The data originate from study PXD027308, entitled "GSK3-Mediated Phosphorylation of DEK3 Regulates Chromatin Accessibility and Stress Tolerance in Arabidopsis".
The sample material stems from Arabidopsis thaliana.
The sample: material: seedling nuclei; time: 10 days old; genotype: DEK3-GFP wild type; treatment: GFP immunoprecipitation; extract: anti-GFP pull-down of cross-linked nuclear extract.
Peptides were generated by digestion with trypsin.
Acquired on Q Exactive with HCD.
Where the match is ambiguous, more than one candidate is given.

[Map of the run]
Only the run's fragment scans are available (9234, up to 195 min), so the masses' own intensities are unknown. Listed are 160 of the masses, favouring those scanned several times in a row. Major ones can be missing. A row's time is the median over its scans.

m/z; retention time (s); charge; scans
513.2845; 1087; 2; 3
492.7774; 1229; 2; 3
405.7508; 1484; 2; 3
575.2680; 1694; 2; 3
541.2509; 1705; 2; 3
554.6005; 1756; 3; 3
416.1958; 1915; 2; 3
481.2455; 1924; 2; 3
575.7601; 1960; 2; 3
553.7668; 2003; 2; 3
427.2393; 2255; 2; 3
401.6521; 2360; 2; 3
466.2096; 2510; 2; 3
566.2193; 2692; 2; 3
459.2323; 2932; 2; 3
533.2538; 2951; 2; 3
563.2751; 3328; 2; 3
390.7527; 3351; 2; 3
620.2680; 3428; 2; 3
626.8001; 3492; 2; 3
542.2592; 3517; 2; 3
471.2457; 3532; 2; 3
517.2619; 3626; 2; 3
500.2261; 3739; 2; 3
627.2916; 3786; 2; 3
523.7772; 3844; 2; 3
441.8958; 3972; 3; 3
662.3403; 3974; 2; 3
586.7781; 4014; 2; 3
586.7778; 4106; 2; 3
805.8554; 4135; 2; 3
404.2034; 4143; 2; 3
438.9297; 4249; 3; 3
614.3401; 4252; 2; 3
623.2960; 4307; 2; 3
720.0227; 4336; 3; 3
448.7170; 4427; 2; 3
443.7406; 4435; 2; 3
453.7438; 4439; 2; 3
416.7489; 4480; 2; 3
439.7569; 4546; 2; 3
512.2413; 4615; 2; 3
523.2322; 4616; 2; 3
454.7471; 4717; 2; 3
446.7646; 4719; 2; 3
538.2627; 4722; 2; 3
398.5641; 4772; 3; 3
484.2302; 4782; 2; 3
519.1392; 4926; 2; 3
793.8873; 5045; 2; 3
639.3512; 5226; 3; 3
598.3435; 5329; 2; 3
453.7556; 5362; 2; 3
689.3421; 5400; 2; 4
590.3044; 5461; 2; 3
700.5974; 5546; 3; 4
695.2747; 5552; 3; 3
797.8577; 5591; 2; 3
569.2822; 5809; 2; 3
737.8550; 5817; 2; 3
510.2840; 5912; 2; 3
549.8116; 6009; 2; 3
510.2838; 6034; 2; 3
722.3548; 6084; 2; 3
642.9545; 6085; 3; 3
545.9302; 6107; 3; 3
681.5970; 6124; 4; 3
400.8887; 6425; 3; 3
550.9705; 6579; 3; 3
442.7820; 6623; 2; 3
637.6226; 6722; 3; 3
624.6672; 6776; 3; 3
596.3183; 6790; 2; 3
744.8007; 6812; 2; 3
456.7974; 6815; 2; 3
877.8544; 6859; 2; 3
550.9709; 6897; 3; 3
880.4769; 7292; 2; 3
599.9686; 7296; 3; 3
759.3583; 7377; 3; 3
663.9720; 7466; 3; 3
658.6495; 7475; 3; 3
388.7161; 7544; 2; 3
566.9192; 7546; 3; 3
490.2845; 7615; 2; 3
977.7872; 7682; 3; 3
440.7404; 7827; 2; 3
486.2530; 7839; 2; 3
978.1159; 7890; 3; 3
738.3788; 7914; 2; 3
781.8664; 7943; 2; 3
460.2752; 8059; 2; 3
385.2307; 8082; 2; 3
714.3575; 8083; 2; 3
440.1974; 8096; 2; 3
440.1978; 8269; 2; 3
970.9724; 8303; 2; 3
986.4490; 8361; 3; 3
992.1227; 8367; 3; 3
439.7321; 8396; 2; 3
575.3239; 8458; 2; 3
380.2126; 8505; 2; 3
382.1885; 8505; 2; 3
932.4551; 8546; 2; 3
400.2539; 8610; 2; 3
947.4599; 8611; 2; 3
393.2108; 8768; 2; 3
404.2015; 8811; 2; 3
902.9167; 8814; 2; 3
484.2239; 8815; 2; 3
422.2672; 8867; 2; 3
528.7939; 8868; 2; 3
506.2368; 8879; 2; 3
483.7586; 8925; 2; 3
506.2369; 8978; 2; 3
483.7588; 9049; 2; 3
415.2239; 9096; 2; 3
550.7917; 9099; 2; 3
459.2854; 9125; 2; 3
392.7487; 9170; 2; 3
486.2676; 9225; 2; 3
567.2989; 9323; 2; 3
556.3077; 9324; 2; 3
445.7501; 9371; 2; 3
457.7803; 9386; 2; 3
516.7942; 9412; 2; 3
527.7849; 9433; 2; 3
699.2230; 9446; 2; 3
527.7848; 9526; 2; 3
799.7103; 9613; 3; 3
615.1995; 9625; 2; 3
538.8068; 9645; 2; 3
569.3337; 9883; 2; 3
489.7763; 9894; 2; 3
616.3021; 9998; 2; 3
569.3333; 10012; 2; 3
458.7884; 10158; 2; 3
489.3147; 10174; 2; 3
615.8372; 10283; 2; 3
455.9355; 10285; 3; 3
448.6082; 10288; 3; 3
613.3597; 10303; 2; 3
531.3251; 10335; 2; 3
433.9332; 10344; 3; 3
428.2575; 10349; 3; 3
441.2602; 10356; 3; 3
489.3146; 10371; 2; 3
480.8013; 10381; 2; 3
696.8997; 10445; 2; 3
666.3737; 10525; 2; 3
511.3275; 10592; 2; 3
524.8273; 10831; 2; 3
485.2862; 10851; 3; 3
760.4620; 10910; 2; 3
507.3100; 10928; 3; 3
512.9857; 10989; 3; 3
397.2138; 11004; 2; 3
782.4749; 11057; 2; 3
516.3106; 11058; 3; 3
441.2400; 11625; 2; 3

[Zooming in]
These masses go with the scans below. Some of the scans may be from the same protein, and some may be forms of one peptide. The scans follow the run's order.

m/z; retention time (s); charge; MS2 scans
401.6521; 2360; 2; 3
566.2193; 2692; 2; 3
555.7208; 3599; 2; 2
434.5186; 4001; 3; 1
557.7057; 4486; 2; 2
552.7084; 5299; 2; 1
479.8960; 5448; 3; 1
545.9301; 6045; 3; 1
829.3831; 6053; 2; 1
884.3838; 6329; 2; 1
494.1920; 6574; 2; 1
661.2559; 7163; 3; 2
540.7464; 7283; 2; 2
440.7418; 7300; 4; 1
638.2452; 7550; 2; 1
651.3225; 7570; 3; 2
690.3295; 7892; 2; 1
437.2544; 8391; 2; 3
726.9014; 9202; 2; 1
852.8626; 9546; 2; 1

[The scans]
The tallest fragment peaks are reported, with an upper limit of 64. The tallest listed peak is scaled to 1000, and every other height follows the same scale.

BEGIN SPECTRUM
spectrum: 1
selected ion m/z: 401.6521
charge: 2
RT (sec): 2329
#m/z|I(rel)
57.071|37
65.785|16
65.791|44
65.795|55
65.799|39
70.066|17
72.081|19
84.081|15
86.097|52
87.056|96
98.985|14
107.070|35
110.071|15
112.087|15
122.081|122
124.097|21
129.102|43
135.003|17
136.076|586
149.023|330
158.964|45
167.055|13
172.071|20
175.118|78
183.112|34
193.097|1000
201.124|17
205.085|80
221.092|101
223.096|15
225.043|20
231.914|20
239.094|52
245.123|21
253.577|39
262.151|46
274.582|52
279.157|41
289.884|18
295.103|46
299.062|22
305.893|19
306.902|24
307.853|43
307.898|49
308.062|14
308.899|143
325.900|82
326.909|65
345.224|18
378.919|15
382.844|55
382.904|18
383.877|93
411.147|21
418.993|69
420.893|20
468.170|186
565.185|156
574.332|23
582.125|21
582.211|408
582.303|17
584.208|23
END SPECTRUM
Fragment assignments:
175.118  y1
262.151  y2
411.147  y3
468.170  y4
582.211  y5
221.092  b2
245.123  y2-NH3
565.185  y5-NH3
193.097  a2
172.071  internal NG
87.056  imm(N)
112.087  imm(R-NH3)
136.076  imm(Y)
Peptide call: GYNGC[+45.9877]SR
Assignment confidence: 0.90
Protein: Glycine-rich protein 3 (GRP3, Q9SL15)

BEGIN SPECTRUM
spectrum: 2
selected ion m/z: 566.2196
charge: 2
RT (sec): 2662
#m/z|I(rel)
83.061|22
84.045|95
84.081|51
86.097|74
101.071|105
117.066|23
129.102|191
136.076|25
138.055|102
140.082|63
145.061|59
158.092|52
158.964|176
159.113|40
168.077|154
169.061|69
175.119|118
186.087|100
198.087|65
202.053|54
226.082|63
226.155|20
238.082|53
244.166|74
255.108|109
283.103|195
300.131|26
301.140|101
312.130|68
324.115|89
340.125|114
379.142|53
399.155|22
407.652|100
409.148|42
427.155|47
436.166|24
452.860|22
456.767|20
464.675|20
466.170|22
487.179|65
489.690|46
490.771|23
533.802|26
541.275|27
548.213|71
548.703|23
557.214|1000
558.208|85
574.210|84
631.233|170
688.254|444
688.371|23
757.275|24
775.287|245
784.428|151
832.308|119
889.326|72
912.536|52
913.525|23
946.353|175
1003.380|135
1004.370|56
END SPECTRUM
Fragment assignments:
175.119  y1
324.115  y2
487.179  y3
574.210  y4
631.233  y5
688.254  y6
775.287  y7
832.308  y8
889.326  y9
946.353  y10
1003.380  y11
186.087  b2
300.131  b4
757.275  y7-H2O
379.142  y7-H2O++
407.652  y8-H2O++
436.166  y9-H2O++
464.675  y10-H2O++
168.077  b2-H2O
169.061  b2-NH3
226.082  b3-NH3
283.103  b4-NH3
340.125  b5-NH3
427.155  b6-NH3
101.071  a1
158.092  a2
557.214  parent-H2O++
117.066  internal GS-CO
145.061  internal GS
84.045  imm(Q-NH3)
136.076  imm(Y)
Peptide call: QGGGGSGGSYC[+45.9877]R
Assignment confidence: 0.90
Protein: Glycine-rich protein 3 (GRP3, Q9SL15)

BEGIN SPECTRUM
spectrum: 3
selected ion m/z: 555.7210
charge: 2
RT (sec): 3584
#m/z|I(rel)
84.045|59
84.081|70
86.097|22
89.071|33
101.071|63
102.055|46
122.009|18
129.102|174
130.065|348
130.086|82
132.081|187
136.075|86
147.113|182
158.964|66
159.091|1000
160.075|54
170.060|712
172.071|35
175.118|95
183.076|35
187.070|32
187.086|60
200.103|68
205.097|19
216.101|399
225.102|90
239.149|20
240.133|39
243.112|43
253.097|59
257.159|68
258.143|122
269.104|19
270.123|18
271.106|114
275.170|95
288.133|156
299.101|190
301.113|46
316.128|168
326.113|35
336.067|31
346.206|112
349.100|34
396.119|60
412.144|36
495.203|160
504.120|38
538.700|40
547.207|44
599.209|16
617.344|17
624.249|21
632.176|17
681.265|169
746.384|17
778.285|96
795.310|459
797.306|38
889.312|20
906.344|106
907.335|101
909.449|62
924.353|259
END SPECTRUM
Fragment assignments:
147.113  y1
275.170  y2
346.206  y3
495.203  y4
624.249  y5
681.265  y6
795.310  y7
924.353  y8
316.128  b2
129.102  y1-H2O
130.086  y1-NH3
257.159  y2-H2O
258.143  y2-NH3
778.285  y7-NH3
906.344  y8-H2O
907.335  y8-NH3
599.209  b5-NH3
288.133  a2
547.207  parent-NH3++
172.071  internal NG
187.070  internal GE
200.103  internal AQ
301.113  internal ENG
336.067  internal GEC[+45.9877]
349.100  internal C[+45.9877]AQ
84.045  imm(E-H2O)
84.081  imm(K-NH3)
101.071  imm(Q)
102.055  imm(E)
159.091  imm(W)
Peptide call: WENGEC[+45.9877]AQK
Assignment confidence: 0.90
Protein: Beta-lactoglobulin (LGB, P02754, Bos taurus), a common contaminant

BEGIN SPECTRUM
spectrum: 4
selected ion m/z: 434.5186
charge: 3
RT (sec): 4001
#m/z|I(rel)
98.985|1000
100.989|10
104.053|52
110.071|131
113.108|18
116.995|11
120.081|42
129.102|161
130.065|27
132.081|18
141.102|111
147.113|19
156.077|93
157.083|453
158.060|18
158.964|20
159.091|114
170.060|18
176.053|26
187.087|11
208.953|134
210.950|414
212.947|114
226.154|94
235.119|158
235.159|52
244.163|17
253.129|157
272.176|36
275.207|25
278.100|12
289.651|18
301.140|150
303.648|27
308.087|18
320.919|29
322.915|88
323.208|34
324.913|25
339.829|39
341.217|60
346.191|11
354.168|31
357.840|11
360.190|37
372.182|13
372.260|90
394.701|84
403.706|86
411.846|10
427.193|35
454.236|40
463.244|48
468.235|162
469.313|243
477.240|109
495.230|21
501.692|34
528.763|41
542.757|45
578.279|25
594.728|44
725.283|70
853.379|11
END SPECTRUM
Fragment assignments:
156.077  y1
253.129  y2
495.230  y4
725.283  y6
853.379  y7
427.193  y7++
501.692  y8++
594.728  y9++
235.119  y2-H2O
272.176  a2
110.071  imm(H)
159.091  imm(W)
Peptide call: IWC[+45.9877]KDDQNPH
Assignment confidence: 0.90
Protein: Alpha-lactalbumin (LALBA, P00711, Bos taurus), a common contaminant

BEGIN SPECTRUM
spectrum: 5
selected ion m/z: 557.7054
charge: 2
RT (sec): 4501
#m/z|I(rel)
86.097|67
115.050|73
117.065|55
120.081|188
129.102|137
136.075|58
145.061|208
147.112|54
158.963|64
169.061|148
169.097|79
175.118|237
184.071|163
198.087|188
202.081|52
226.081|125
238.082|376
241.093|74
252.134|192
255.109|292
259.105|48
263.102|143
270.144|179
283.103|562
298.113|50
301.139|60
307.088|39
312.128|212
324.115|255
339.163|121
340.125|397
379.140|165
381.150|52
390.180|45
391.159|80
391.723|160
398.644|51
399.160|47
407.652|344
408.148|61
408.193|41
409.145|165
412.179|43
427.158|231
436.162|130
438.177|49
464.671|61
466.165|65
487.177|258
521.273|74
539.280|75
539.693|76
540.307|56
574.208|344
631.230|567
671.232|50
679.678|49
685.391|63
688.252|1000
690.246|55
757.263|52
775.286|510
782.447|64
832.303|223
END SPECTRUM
Against scan 2, this peptide measures about 17.03 Da lighter. The peaks in common include scan 2's y1, y2, y3, y4, y5, y6, y7 and y8. Moved by the same mass: scan 2's b2 to 169.061, b4 to 283.103.
Fragment assignments:
175.118  y1
324.115  y2
487.177  y3
574.208  y4
631.230  y5
688.252  y6
775.286  y7
832.303  y8
169.061  b2
226.081  b3
283.103  b4
340.125  b5
427.158  b6
307.088  y2-NH3
671.232  y6-NH3
757.263  y7-H2O
379.140  y7-H2O++
407.652  y8-H2O++
408.148  y8-NH3++
436.162  y9-H2O++
464.671  y10-H2O++
409.145  b6-H2O
466.165  b7-H2O
198.087  a3
255.109  a4
312.128  a5
399.160  a6
115.050  internal GG
117.065  internal GS-CO
145.061  internal GS
184.071  internal GGS-H2O
202.081  internal GGS
259.105  internal GGGS
136.075  imm(Y)
Peptide call: [-17.0265]-QGGGGSGGSYC[+45.9877]R
Assignment confidence: 0.90
Protein: Glycine-rich protein 3 (GRP3, Q9SL15)

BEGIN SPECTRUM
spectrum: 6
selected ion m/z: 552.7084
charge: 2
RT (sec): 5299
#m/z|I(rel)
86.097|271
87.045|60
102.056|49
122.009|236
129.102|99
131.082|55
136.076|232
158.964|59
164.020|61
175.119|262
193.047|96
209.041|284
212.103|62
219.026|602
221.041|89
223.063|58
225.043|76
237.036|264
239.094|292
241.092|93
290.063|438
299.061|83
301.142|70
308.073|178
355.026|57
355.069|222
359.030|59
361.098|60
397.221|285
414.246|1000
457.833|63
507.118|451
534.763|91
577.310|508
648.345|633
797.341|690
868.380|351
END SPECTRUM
Fragment assignments:
175.119  y1
414.246  y4
577.310  y5
648.345  y6
797.341  y7
868.380  y8
237.036  b2
308.073  b3
397.221  y4-NH3
219.026  b2-H2O
290.063  b3-H2O
122.009  a1
209.041  a2
193.047  internal AC[+45.9877]-CO
221.041  internal AC[+45.9877]
136.076  imm(Y)
Peptide call: C[+45.9877]SAC[+45.9877]AYPAAR
Assignment confidence: 0.90
Protein: Large ribosomal subunit protein eL37y (RPL37B, Q43292) (or a close relative)

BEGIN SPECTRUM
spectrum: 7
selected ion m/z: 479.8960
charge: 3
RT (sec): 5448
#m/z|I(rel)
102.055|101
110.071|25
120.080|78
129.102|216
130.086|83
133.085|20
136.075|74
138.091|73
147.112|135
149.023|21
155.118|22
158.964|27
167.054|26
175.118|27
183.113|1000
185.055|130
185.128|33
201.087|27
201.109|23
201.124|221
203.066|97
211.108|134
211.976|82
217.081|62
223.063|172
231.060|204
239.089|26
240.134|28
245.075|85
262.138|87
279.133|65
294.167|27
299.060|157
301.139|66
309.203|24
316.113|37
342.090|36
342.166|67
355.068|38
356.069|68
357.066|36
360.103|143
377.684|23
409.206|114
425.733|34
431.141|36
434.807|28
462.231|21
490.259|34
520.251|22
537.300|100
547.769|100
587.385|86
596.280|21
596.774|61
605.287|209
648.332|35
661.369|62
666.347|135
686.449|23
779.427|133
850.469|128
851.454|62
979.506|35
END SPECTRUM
Fragment assignments:
147.112  y1
262.138  y2
409.206  y3
537.300  y4
666.347  y5
779.427  y6
850.469  y7
425.733  y7++
979.506  y8
490.259  y8++
547.769  y9++
605.287  y10++
129.102  y1-H2O
130.086  y1-NH3
648.332  y5-H2O
596.280  y10-H2O++
596.774  y10-NH3++
211.108  b2-H2O
102.055  a1
201.124  a2
316.113  internal DEA
342.090  internal DDE-H2O
360.103  internal DDE
431.141  internal DDEA
120.080  imm(F)
Peptide call: EVDDEALEKFDK
Assignment confidence: 0.99
Protein: Beta-lactoglobulin (LGB, P02754, Bos taurus), a common contaminant

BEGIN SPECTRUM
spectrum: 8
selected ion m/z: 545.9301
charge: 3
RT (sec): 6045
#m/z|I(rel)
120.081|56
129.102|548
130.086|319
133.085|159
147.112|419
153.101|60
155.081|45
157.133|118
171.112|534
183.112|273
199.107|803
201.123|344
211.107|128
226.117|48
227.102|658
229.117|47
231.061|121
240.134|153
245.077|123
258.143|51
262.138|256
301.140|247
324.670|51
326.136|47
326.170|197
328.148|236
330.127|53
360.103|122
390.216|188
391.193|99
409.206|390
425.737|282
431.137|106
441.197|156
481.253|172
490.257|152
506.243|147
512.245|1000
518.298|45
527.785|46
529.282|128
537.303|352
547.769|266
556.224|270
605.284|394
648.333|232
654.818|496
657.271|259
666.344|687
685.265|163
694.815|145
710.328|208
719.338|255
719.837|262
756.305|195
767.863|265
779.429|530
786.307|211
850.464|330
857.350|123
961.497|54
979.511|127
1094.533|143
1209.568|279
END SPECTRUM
Against scan 7, the neutral mass is about 198.10 Da heavier. Recurring here: that scan's y5, y6, y7, y7++, y8, y8++, y9++ and y10++.
Fragment assignments:
147.112  y1
262.138  y2
409.206  y3
537.303  y4
666.344  y5
779.429  y6
390.216  y6++
850.464  y7
425.737  y7++
979.511  y8
490.257  y8++
1094.533  y9
547.769  y9++
1209.568  y10
605.284  y10++
654.818  y11++
719.338  y12++
767.863  y13++
512.245  y13+++
199.107  b2
328.148  b3
657.271  b6
786.307  b7
857.350  b8
129.102  y1-H2O
130.086  y1-NH3
391.193  y3-H2O
648.333  y5-H2O
324.670  y5-H2O++
961.497  y8-H2O
481.253  y8-H2O++
710.328  y12-H2O++
171.112  a2
201.123  internal EV-CO
211.107  internal EV-H2O
227.102  internal PE
229.117  internal EV
231.061  internal DD
240.134  internal EK-H2O
245.077  internal DE
258.143  internal EK
326.170  internal PEV
330.127  internal VDD
360.103  internal DDE
431.137  internal DDEA
441.197  internal PEVD
518.298  internal LEKF
556.224  internal PEVDD
685.265  internal PEVDDE
120.081  imm(F)
719.837  y12++ iso1
Peptide call: TPEVDDEALEKFDK
Assignment confidence: 0.99
Protein: Beta-lactoglobulin (LGB, P02754, Bos taurus), a common contaminant

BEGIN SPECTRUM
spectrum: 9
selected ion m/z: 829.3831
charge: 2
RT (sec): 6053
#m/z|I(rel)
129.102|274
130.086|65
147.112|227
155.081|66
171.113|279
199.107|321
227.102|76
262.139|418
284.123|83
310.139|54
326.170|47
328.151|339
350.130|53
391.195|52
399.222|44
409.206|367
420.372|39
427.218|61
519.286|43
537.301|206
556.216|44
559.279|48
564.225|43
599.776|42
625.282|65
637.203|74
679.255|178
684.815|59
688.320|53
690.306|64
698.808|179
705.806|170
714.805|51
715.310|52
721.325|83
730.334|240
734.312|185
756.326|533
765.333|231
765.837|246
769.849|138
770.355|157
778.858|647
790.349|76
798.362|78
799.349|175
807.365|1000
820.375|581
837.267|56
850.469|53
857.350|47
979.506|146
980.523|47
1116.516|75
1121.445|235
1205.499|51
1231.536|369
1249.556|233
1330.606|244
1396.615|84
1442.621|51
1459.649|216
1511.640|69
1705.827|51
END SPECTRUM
Compared with scan 8, this peptide measures about 21.98 Da heavier. Recurring here: that scan's b2, b3, y1, y2, y3, y4, y7 and y8. Moved by the same mass, divided by the ion's charge: that scan's b6 to 679.255, y9 to 1116.516, y10 to 1231.536, y12++ to 730.334, y13++ to 778.858.
Fragment assignments:
147.112  y1
262.139  y2
409.206  y3
537.301  y4
850.469  y7
979.506  y8
1116.516  y9
1231.536  y10
1330.606  y11
1459.649  y12
730.334  y12++
778.858  y13++
199.107  b2
328.151  b3
427.218  b4
679.255  b6
1121.445  b10
1249.556  b11
625.282  b11++
1396.615  b12
698.808  b12++
1511.640  b13
756.326  b13++
129.102  y1-H2O
130.086  y1-NH3
391.195  y3-H2O
519.286  y4-H2O
1442.621  y12-NH3
721.325  y12-H2O++
769.849  y13-H2O++
770.355  y13-NH3++
310.139  b3-H2O
690.306  b12-NH3++
171.113  a2
399.222  a4
820.375  parent-H2O++
227.102  internal PE
326.170  internal PEV
Peptide call: TPEVDDEALEKFDK with a sodium ion in place of a proton (+21.982 Da) (unlocalised)
Assignment confidence: 0.90
Protein: Beta-lactoglobulin (LGB, P02754, Bos taurus), a common contaminant

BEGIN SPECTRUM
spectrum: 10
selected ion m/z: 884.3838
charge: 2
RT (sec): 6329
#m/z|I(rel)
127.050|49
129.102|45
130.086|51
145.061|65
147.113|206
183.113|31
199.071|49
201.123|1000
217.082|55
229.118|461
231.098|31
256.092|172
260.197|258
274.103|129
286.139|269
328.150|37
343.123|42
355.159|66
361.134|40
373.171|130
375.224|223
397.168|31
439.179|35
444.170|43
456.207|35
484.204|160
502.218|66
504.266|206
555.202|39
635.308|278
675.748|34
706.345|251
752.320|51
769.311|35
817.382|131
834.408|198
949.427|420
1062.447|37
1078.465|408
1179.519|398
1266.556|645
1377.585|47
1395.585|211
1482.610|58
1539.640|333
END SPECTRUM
Fragment assignments:
147.113  y1
260.197  y2
375.224  y3
504.266  y4
635.308  y5
706.345  y6
834.408  y7
949.427  y8
1078.465  y9
1179.519  y10
1266.556  y11
1395.585  y12
1482.610  y13
1539.640  y14
229.118  b2
286.139  b3
373.171  b4
502.218  b5
129.102  y1-H2O
130.086  y1-NH3
817.382  y7-NH3
1377.585  y12-H2O
355.159  b4-H2O
484.204  b5-H2O
201.123  a2
127.050  internal GS-H2O
145.061  internal GS
199.071  internal SE-H2O
217.082  internal SE
231.098  internal TE
256.092  internal GSE-H2O
274.103  internal GSE
361.134  internal GSES
444.170  internal EDQA
Peptide call: DIGSESTEDQAMEDIK
Assignment confidence: 0.99
Protein: Alpha-S1-casein (CSN1S1, P02662, Bos taurus), a common contaminant

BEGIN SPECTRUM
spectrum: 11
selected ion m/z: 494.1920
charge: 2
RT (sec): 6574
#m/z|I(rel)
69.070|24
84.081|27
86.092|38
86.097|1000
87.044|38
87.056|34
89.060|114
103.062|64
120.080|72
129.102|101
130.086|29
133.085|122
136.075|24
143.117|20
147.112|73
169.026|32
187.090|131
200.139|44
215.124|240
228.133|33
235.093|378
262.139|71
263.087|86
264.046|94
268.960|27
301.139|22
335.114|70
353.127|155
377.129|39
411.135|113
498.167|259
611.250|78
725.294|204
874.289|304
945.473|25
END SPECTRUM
Fragment assignments:
147.112  y1
262.139  y2
411.135  y3
498.167  y4
611.250  y5
725.294  y6
874.289  y7
263.087  b2
377.129  b3
129.102  y1-H2O
130.086  y1-NH3
235.093  a2
200.139  internal NI-CO
228.133  internal NI
264.046  internal C[+45.9877]N
84.081  imm(K-NH3)
86.097  imm(L/I)
87.056  imm(N)
Peptide call: IC[+45.9877]NISC[+45.9877]DK
Assignment confidence: 0.90
Protein: Alpha-lactalbumin (LALBA, P00711, Bos taurus), a common contaminant

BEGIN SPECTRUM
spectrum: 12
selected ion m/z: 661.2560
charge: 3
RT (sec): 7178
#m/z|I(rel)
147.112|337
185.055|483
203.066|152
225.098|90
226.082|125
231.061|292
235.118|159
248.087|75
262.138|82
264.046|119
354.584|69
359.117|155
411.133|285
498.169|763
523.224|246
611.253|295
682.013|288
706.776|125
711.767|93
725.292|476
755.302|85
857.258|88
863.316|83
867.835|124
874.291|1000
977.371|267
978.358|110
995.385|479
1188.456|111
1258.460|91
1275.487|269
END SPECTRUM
Relative to scan 11, this peptide measures about 994.38 Da heavier. Recurring here: that scan's y1, y2, y3, y4, y5, y6 and y7.
Fragment assignments:
147.112  y1
262.138  y2
411.133  y3
498.169  y4
611.253  y5
725.292  y6
874.291  y7
1188.456  y10
1275.487  y11
706.776  y12++
755.302  y13++
231.061  b2
359.117  b3
995.385  b9
857.258  y7-NH3
1258.460  y11-NH3
867.835  y15-NH3++
863.316  b8-H2O
977.371  b9-H2O
978.358  b9-NH3
203.066  a2
225.098  internal HS
235.118  internal PH
264.046  internal C[+45.9877]N
523.224  internal PHSSN
Peptide call: DDQNPHSSNIC[+45.9877]NISC[+45.9877]DK
Assignment confidence: 0.90
Protein: Alpha-lactalbumin (LALBA, P00711, Bos taurus), a common contaminant

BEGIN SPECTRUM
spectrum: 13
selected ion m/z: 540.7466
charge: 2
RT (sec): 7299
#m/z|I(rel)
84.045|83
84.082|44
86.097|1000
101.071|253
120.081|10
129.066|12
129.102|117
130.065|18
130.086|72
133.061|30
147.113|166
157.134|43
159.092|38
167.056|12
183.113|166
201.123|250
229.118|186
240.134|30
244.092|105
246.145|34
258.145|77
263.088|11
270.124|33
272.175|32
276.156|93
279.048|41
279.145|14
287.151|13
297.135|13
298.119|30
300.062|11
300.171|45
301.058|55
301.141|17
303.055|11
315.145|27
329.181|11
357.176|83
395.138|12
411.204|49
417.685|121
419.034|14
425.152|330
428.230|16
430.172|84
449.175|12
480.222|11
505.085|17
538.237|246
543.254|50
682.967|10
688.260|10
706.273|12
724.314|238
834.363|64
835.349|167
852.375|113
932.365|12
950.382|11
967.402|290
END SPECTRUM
Fragment assignments:
147.113  y1
276.156  y2
425.152  y3
538.237  y4
724.314  y5
852.375  y6
967.402  y7
229.118  b2
357.176  b3
543.254  b4
129.102  y1-H2O
130.086  y1-NH3
258.145  y2-H2O
834.363  y6-H2O
835.349  y6-NH3
417.685  y6-H2O++
950.382  y7-NH3
201.123  a2
329.181  a3
244.092  internal DQ
263.088  internal LC[+45.9877]
272.175  internal WL-CO
279.048  internal C[+45.9877]E
287.151  internal QW-CO
300.171  internal WL
315.145  internal QW
428.230  internal QWL
430.172  internal DQW
84.045  imm(E-H2O)
84.082  imm(K-NH3)
86.097  imm(L/I)
101.071  imm(Q)
159.092  imm(W)
Peptide call: LDQWLC[+45.9877]EK
Assignment confidence: 0.90
Protein: Alpha-lactalbumin (LALBA, P00711, Bos taurus), a common contaminant

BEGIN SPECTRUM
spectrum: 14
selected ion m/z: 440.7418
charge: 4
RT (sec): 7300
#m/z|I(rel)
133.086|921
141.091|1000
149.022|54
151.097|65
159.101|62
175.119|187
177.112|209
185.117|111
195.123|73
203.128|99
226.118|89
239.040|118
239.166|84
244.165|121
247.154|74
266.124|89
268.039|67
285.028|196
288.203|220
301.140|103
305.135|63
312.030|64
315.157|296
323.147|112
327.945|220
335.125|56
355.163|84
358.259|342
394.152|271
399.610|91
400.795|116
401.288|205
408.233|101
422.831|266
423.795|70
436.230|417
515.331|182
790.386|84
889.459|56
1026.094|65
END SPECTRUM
Fragment assignments:
175.119  y1
288.203  y2
401.288  y3
515.331  y4
266.124  b2
323.147  b3
436.230  b4
790.386  b7
889.459  b8
305.135  b3-H2O
408.233  a4
355.163  internal PQE
Peptide call: HQGLPQEVLNENLLR
Assignment confidence: 0.99
Protein: Alpha-S1-casein (CSN1S1, P02662, Bos taurus), a common contaminant

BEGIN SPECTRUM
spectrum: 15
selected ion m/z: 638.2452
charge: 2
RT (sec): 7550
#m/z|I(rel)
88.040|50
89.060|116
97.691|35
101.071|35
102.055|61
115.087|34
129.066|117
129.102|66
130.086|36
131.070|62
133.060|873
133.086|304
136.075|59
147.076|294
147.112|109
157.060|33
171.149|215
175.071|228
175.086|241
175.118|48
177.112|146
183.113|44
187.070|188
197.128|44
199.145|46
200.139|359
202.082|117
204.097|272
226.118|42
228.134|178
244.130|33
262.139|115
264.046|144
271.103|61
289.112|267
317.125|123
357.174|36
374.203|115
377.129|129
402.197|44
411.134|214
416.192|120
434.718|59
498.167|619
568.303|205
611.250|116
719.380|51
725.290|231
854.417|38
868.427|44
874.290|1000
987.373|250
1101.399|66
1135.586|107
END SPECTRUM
Relative to scan 11, the neutral mass is about 288.11 Da heavier. Shared peaks include that scan's y1, y2, y3, y4, y5, y6 and y7.
Fragment assignments:
147.112  y1
262.139  y2
411.134  y3
498.167  y4
611.250  y5
725.290  y6
874.290  y7
987.373  y8
175.071  b2
289.112  b3
402.197  b4
129.102  y1-H2O
130.086  y1-NH3
244.130  y2-H2O
157.060  b2-H2O
271.103  b3-H2O
147.076  a2
374.203  a4
200.139  internal NI-CO
202.082  internal SN
228.134  internal NI
264.046  internal C[+45.9877]N
377.129  internal NIC[+45.9877]
88.040  imm(D)
Peptide call: SSNIC[+45.9877]NISC[+45.9877]DK
Assignment confidence: 0.90
Protein: Alpha-lactalbumin (LALBA, P00711, Bos taurus), a common contaminant

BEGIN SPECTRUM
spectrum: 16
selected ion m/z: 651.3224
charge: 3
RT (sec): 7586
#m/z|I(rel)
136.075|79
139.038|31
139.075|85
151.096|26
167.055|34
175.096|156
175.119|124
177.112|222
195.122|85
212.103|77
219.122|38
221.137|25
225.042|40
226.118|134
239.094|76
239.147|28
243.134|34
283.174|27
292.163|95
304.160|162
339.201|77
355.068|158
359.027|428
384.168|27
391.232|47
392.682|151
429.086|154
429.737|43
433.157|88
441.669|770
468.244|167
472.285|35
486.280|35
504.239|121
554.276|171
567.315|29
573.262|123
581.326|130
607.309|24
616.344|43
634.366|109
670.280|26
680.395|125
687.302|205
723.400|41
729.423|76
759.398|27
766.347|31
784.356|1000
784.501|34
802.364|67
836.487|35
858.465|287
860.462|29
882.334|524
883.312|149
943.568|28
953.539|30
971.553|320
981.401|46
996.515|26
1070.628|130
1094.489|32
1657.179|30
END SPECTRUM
Fragment assignments:
175.119  y1
304.160  y2
504.239  y4
882.334  y7
441.669  y7++
981.401  y8
1094.489  y9
292.163  b2
391.232  b3
616.344  b5
729.423  b6
858.465  b7
429.737  b7++
971.553  b8
486.280  b8++
1070.628  b9
573.262  y5-H3PO4
687.302  y6-H3PO4
784.356  y7-H3PO4
392.682  y7-H3PO4++
433.157  y7-NH3++
996.515  y9-H3PO4
953.539  b8-H2O
212.103  internal PN
226.118  internal PQ
243.134  internal LE
339.201  internal PQL
468.244  internal PQLE
581.326  internal PQLEI
680.395  internal PQLEIV
136.075  imm(Y)
Peptide call: YKVPQLEIVPNS(ph)AEER
Assignment confidence: 0.99
Protein: Alpha-S1-casein (CSN1S1, P02662, Bos taurus), a common contaminant

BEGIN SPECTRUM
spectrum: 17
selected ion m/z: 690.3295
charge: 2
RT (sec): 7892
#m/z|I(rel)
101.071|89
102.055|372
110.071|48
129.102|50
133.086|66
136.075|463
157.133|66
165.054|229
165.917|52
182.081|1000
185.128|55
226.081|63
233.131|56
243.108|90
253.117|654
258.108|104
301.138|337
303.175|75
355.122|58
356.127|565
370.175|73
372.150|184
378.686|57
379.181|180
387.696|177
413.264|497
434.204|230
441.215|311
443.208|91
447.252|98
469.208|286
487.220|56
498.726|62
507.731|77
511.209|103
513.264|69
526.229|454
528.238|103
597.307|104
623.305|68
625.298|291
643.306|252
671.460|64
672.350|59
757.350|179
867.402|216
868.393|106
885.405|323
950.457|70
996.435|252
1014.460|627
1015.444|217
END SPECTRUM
Fragment assignments:
182.081  y1
253.117  y2
623.305  y5
487.220  b4
643.306  b6
757.350  b7
885.405  b8
1014.460  b9
356.127  b3-H2O
469.208  b4-H2O
526.229  b5-H2O
625.298  b6-H2O
867.402  b8-H2O
868.393  b8-NH3
950.457  b9-CH4SO
996.435  b9-H2O
102.055  a1
157.133  internal LA-CO
185.128  internal LA
243.108  internal NQ
258.108  internal QE
372.150  internal NQE
101.071  imm(Q)
136.075  imm(Y)
Peptide call: EPM(ox)IGVNQELAY
Assignment confidence: 0.95
Protein: Alpha-S1-casein (CSN1S1, P02662, Bos taurus), a common contaminant

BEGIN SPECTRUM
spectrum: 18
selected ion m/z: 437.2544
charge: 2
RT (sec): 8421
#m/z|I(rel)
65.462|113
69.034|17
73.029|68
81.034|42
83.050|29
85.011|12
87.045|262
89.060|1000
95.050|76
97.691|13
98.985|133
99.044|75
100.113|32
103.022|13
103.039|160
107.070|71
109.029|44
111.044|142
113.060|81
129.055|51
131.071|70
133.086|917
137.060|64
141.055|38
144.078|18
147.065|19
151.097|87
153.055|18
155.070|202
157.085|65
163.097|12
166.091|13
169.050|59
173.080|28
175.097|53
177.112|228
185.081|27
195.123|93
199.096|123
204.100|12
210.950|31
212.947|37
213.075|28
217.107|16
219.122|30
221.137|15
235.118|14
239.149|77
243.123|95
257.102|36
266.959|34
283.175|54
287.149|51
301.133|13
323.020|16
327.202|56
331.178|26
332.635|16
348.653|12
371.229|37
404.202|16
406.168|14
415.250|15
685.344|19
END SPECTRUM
Fragment assignments: no ion series assigned
Peptide call: none found

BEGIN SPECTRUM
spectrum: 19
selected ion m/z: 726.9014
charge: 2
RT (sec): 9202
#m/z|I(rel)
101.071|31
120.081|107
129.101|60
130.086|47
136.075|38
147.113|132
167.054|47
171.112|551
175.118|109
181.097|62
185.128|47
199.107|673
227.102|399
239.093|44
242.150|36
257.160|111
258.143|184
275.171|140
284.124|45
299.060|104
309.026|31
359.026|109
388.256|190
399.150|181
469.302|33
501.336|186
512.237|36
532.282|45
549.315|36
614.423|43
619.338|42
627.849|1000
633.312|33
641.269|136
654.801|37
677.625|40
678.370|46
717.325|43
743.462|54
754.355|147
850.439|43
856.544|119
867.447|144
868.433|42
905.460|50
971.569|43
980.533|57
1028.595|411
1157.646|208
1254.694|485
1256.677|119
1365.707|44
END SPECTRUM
Fragment assignments:
147.113  y1
275.171  y2
388.256  y3
501.336  y4
614.423  y5
743.462  y6
856.544  y7
971.569  y8
1028.595  y9
1157.646  y10
1254.694  y11
627.849  y11++
678.370  y12++
199.107  b2
129.101  y1-H2O
130.086  y1-NH3
257.160  y2-H2O
258.143  y2-NH3
619.338  y11-NH3++
181.097  b2-H2O
171.112  a2
227.102  internal PE
242.150  internal LQ
284.124  internal PEG
399.150  internal PEGD
469.302  internal LEIL
512.237  internal PEGDL
101.071  imm(Q)
Peptide call: PTPEGDLEILLQK
Assignment confidence: 0.99
Protein: Beta-lactoglobulin (LGB, P02754, Bos taurus), a common contaminant

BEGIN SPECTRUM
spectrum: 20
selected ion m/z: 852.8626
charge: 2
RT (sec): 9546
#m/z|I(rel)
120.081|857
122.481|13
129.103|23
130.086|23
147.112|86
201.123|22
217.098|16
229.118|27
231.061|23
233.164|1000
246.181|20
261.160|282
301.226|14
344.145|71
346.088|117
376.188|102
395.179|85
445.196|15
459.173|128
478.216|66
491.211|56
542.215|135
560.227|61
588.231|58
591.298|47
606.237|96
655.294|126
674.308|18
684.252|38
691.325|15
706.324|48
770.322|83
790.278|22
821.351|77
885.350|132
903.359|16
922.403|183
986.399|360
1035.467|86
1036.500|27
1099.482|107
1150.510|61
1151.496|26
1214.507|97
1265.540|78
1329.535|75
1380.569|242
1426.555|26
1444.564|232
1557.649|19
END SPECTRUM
Fragment assignments:
147.112  y1
246.181  y2
395.179  y3
542.215  y4
655.294  y5
770.322  y6
885.350  y7
986.399  y8
1099.482  y9
1214.507  y10
1329.535  y11
1444.564  y12
1557.649  y13
261.160  b2
376.188  b3
491.211  b4
606.237  b5
129.103  y1-H2O
130.086  y1-NH3
478.216  y4-CH4SO
591.298  y5-CH4SO
706.324  y6-CH4SO
821.351  y7-CH4SO
922.403  y8-CH4SO
1150.510  y10-CH4SO
1265.540  y11-CH4SO
1380.569  y12-CH4SO
1426.555  y12-H2O
588.231  b5-H2O
233.164  a2
201.123  internal LD-CO
229.118  internal LD
231.061  internal DD
344.145  internal LDD
346.088  internal DDD
445.196  internal DDLT
459.173  internal LDDD
120.081  imm(F)
Peptide call: FLDDDLTDDIM[+15.9949]C[+45.9877]VK
Assignment confidence: 0.90
Protein: Alpha-lactalbumin (LALBA, P00711, Bos taurus), a common contaminant

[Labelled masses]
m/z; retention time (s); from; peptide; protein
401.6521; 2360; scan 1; GYNGC[+45.9877]SR; GRP3
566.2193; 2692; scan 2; QGGGGSGGSYC[+45.9877]R; GRP3
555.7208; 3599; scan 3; WENGEC[+45.9877]AQK; LGB of Bos taurus, a contaminant
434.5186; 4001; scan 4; IWC[+45.9877]KDDQNPH; LALBA of Bos taurus, a contaminant
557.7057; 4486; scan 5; [-17.0265]-QGGGGSGGSYC[+45.9877]R; GRP3
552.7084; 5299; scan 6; C[+45.9877]SAC[+45.9877]AYPAAR; RPL37B (or a close relative)
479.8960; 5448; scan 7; EVDDEALEKFDK; LGB of Bos taurus, a contaminant
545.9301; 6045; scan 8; TPEVDDEALEKFDK; LGB of Bos taurus, a contaminant
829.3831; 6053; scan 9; TPEVDDEALEKFDK, carrying a sodium ion in place of a proton (+21.982 Da) at an undetermined site; LGB of Bos taurus, a contaminant
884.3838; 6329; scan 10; DIGSESTEDQAMEDIK; CSN1S1 of Bos taurus, a contaminant
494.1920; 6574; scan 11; IC[+45.9877]NISC[+45.9877]DK; LALBA of Bos taurus, a contaminant
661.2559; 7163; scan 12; DDQNPHSSNIC[+45.9877]NISC[+45.9877]DK; LALBA of Bos taurus, a contaminant
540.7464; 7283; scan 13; LDQWLC[+45.9877]EK; LALBA of Bos taurus, a contaminant
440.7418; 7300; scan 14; HQGLPQEVLNENLLR; CSN1S1 of Bos taurus, a contaminant
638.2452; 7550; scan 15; SSNIC[+45.9877]NISC[+45.9877]DK; LALBA of Bos taurus, a contaminant
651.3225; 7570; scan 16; YKVPQLEIVPNS(ph)AEER; CSN1S1 of Bos taurus, a contaminant
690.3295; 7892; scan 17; EPM(ox)IGVNQELAY; CSN1S1 of Bos taurus, a contaminant
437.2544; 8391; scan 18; unlabelled; -
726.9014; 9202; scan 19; PTPEGDLEILLQK; LGB of Bos taurus, a contaminant
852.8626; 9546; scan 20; FLDDDLTDDIM[+15.9949]C[+45.9877]VK; LALBA of Bos taurus, a contaminant

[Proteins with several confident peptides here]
- Scans 1, 2 and 5: 2 peptides of Glycine-rich protein 3 (GRP3, Q9SL15). These scans cover residues 106-117 and 124-130 of its 145 residues.
- Scans 3, 7, 8, 9 and 19: 4 peptides of Beta-lactoglobulin (LGB, P02754, Bos taurus), a common contaminant. These scans cover residues 64-85 and 141-154 of its 178 residues.
- Scans 4, 11, 12, 13, 15 and 20: 6 peptides of Alpha-lactalbumin (LALBA, P00711, Bos taurus), a common contaminant. These scans cover residues 78-112 and 134-141 of its 142 residues.
- Scans 10, 14, 16 and 17: 4 peptides of Alpha-S1-casein (CSN1S1, P02662, Bos taurus), a common contaminant. These scans cover residues 23-37, 58-73, 119-134 and 148-159 of its 214 residues.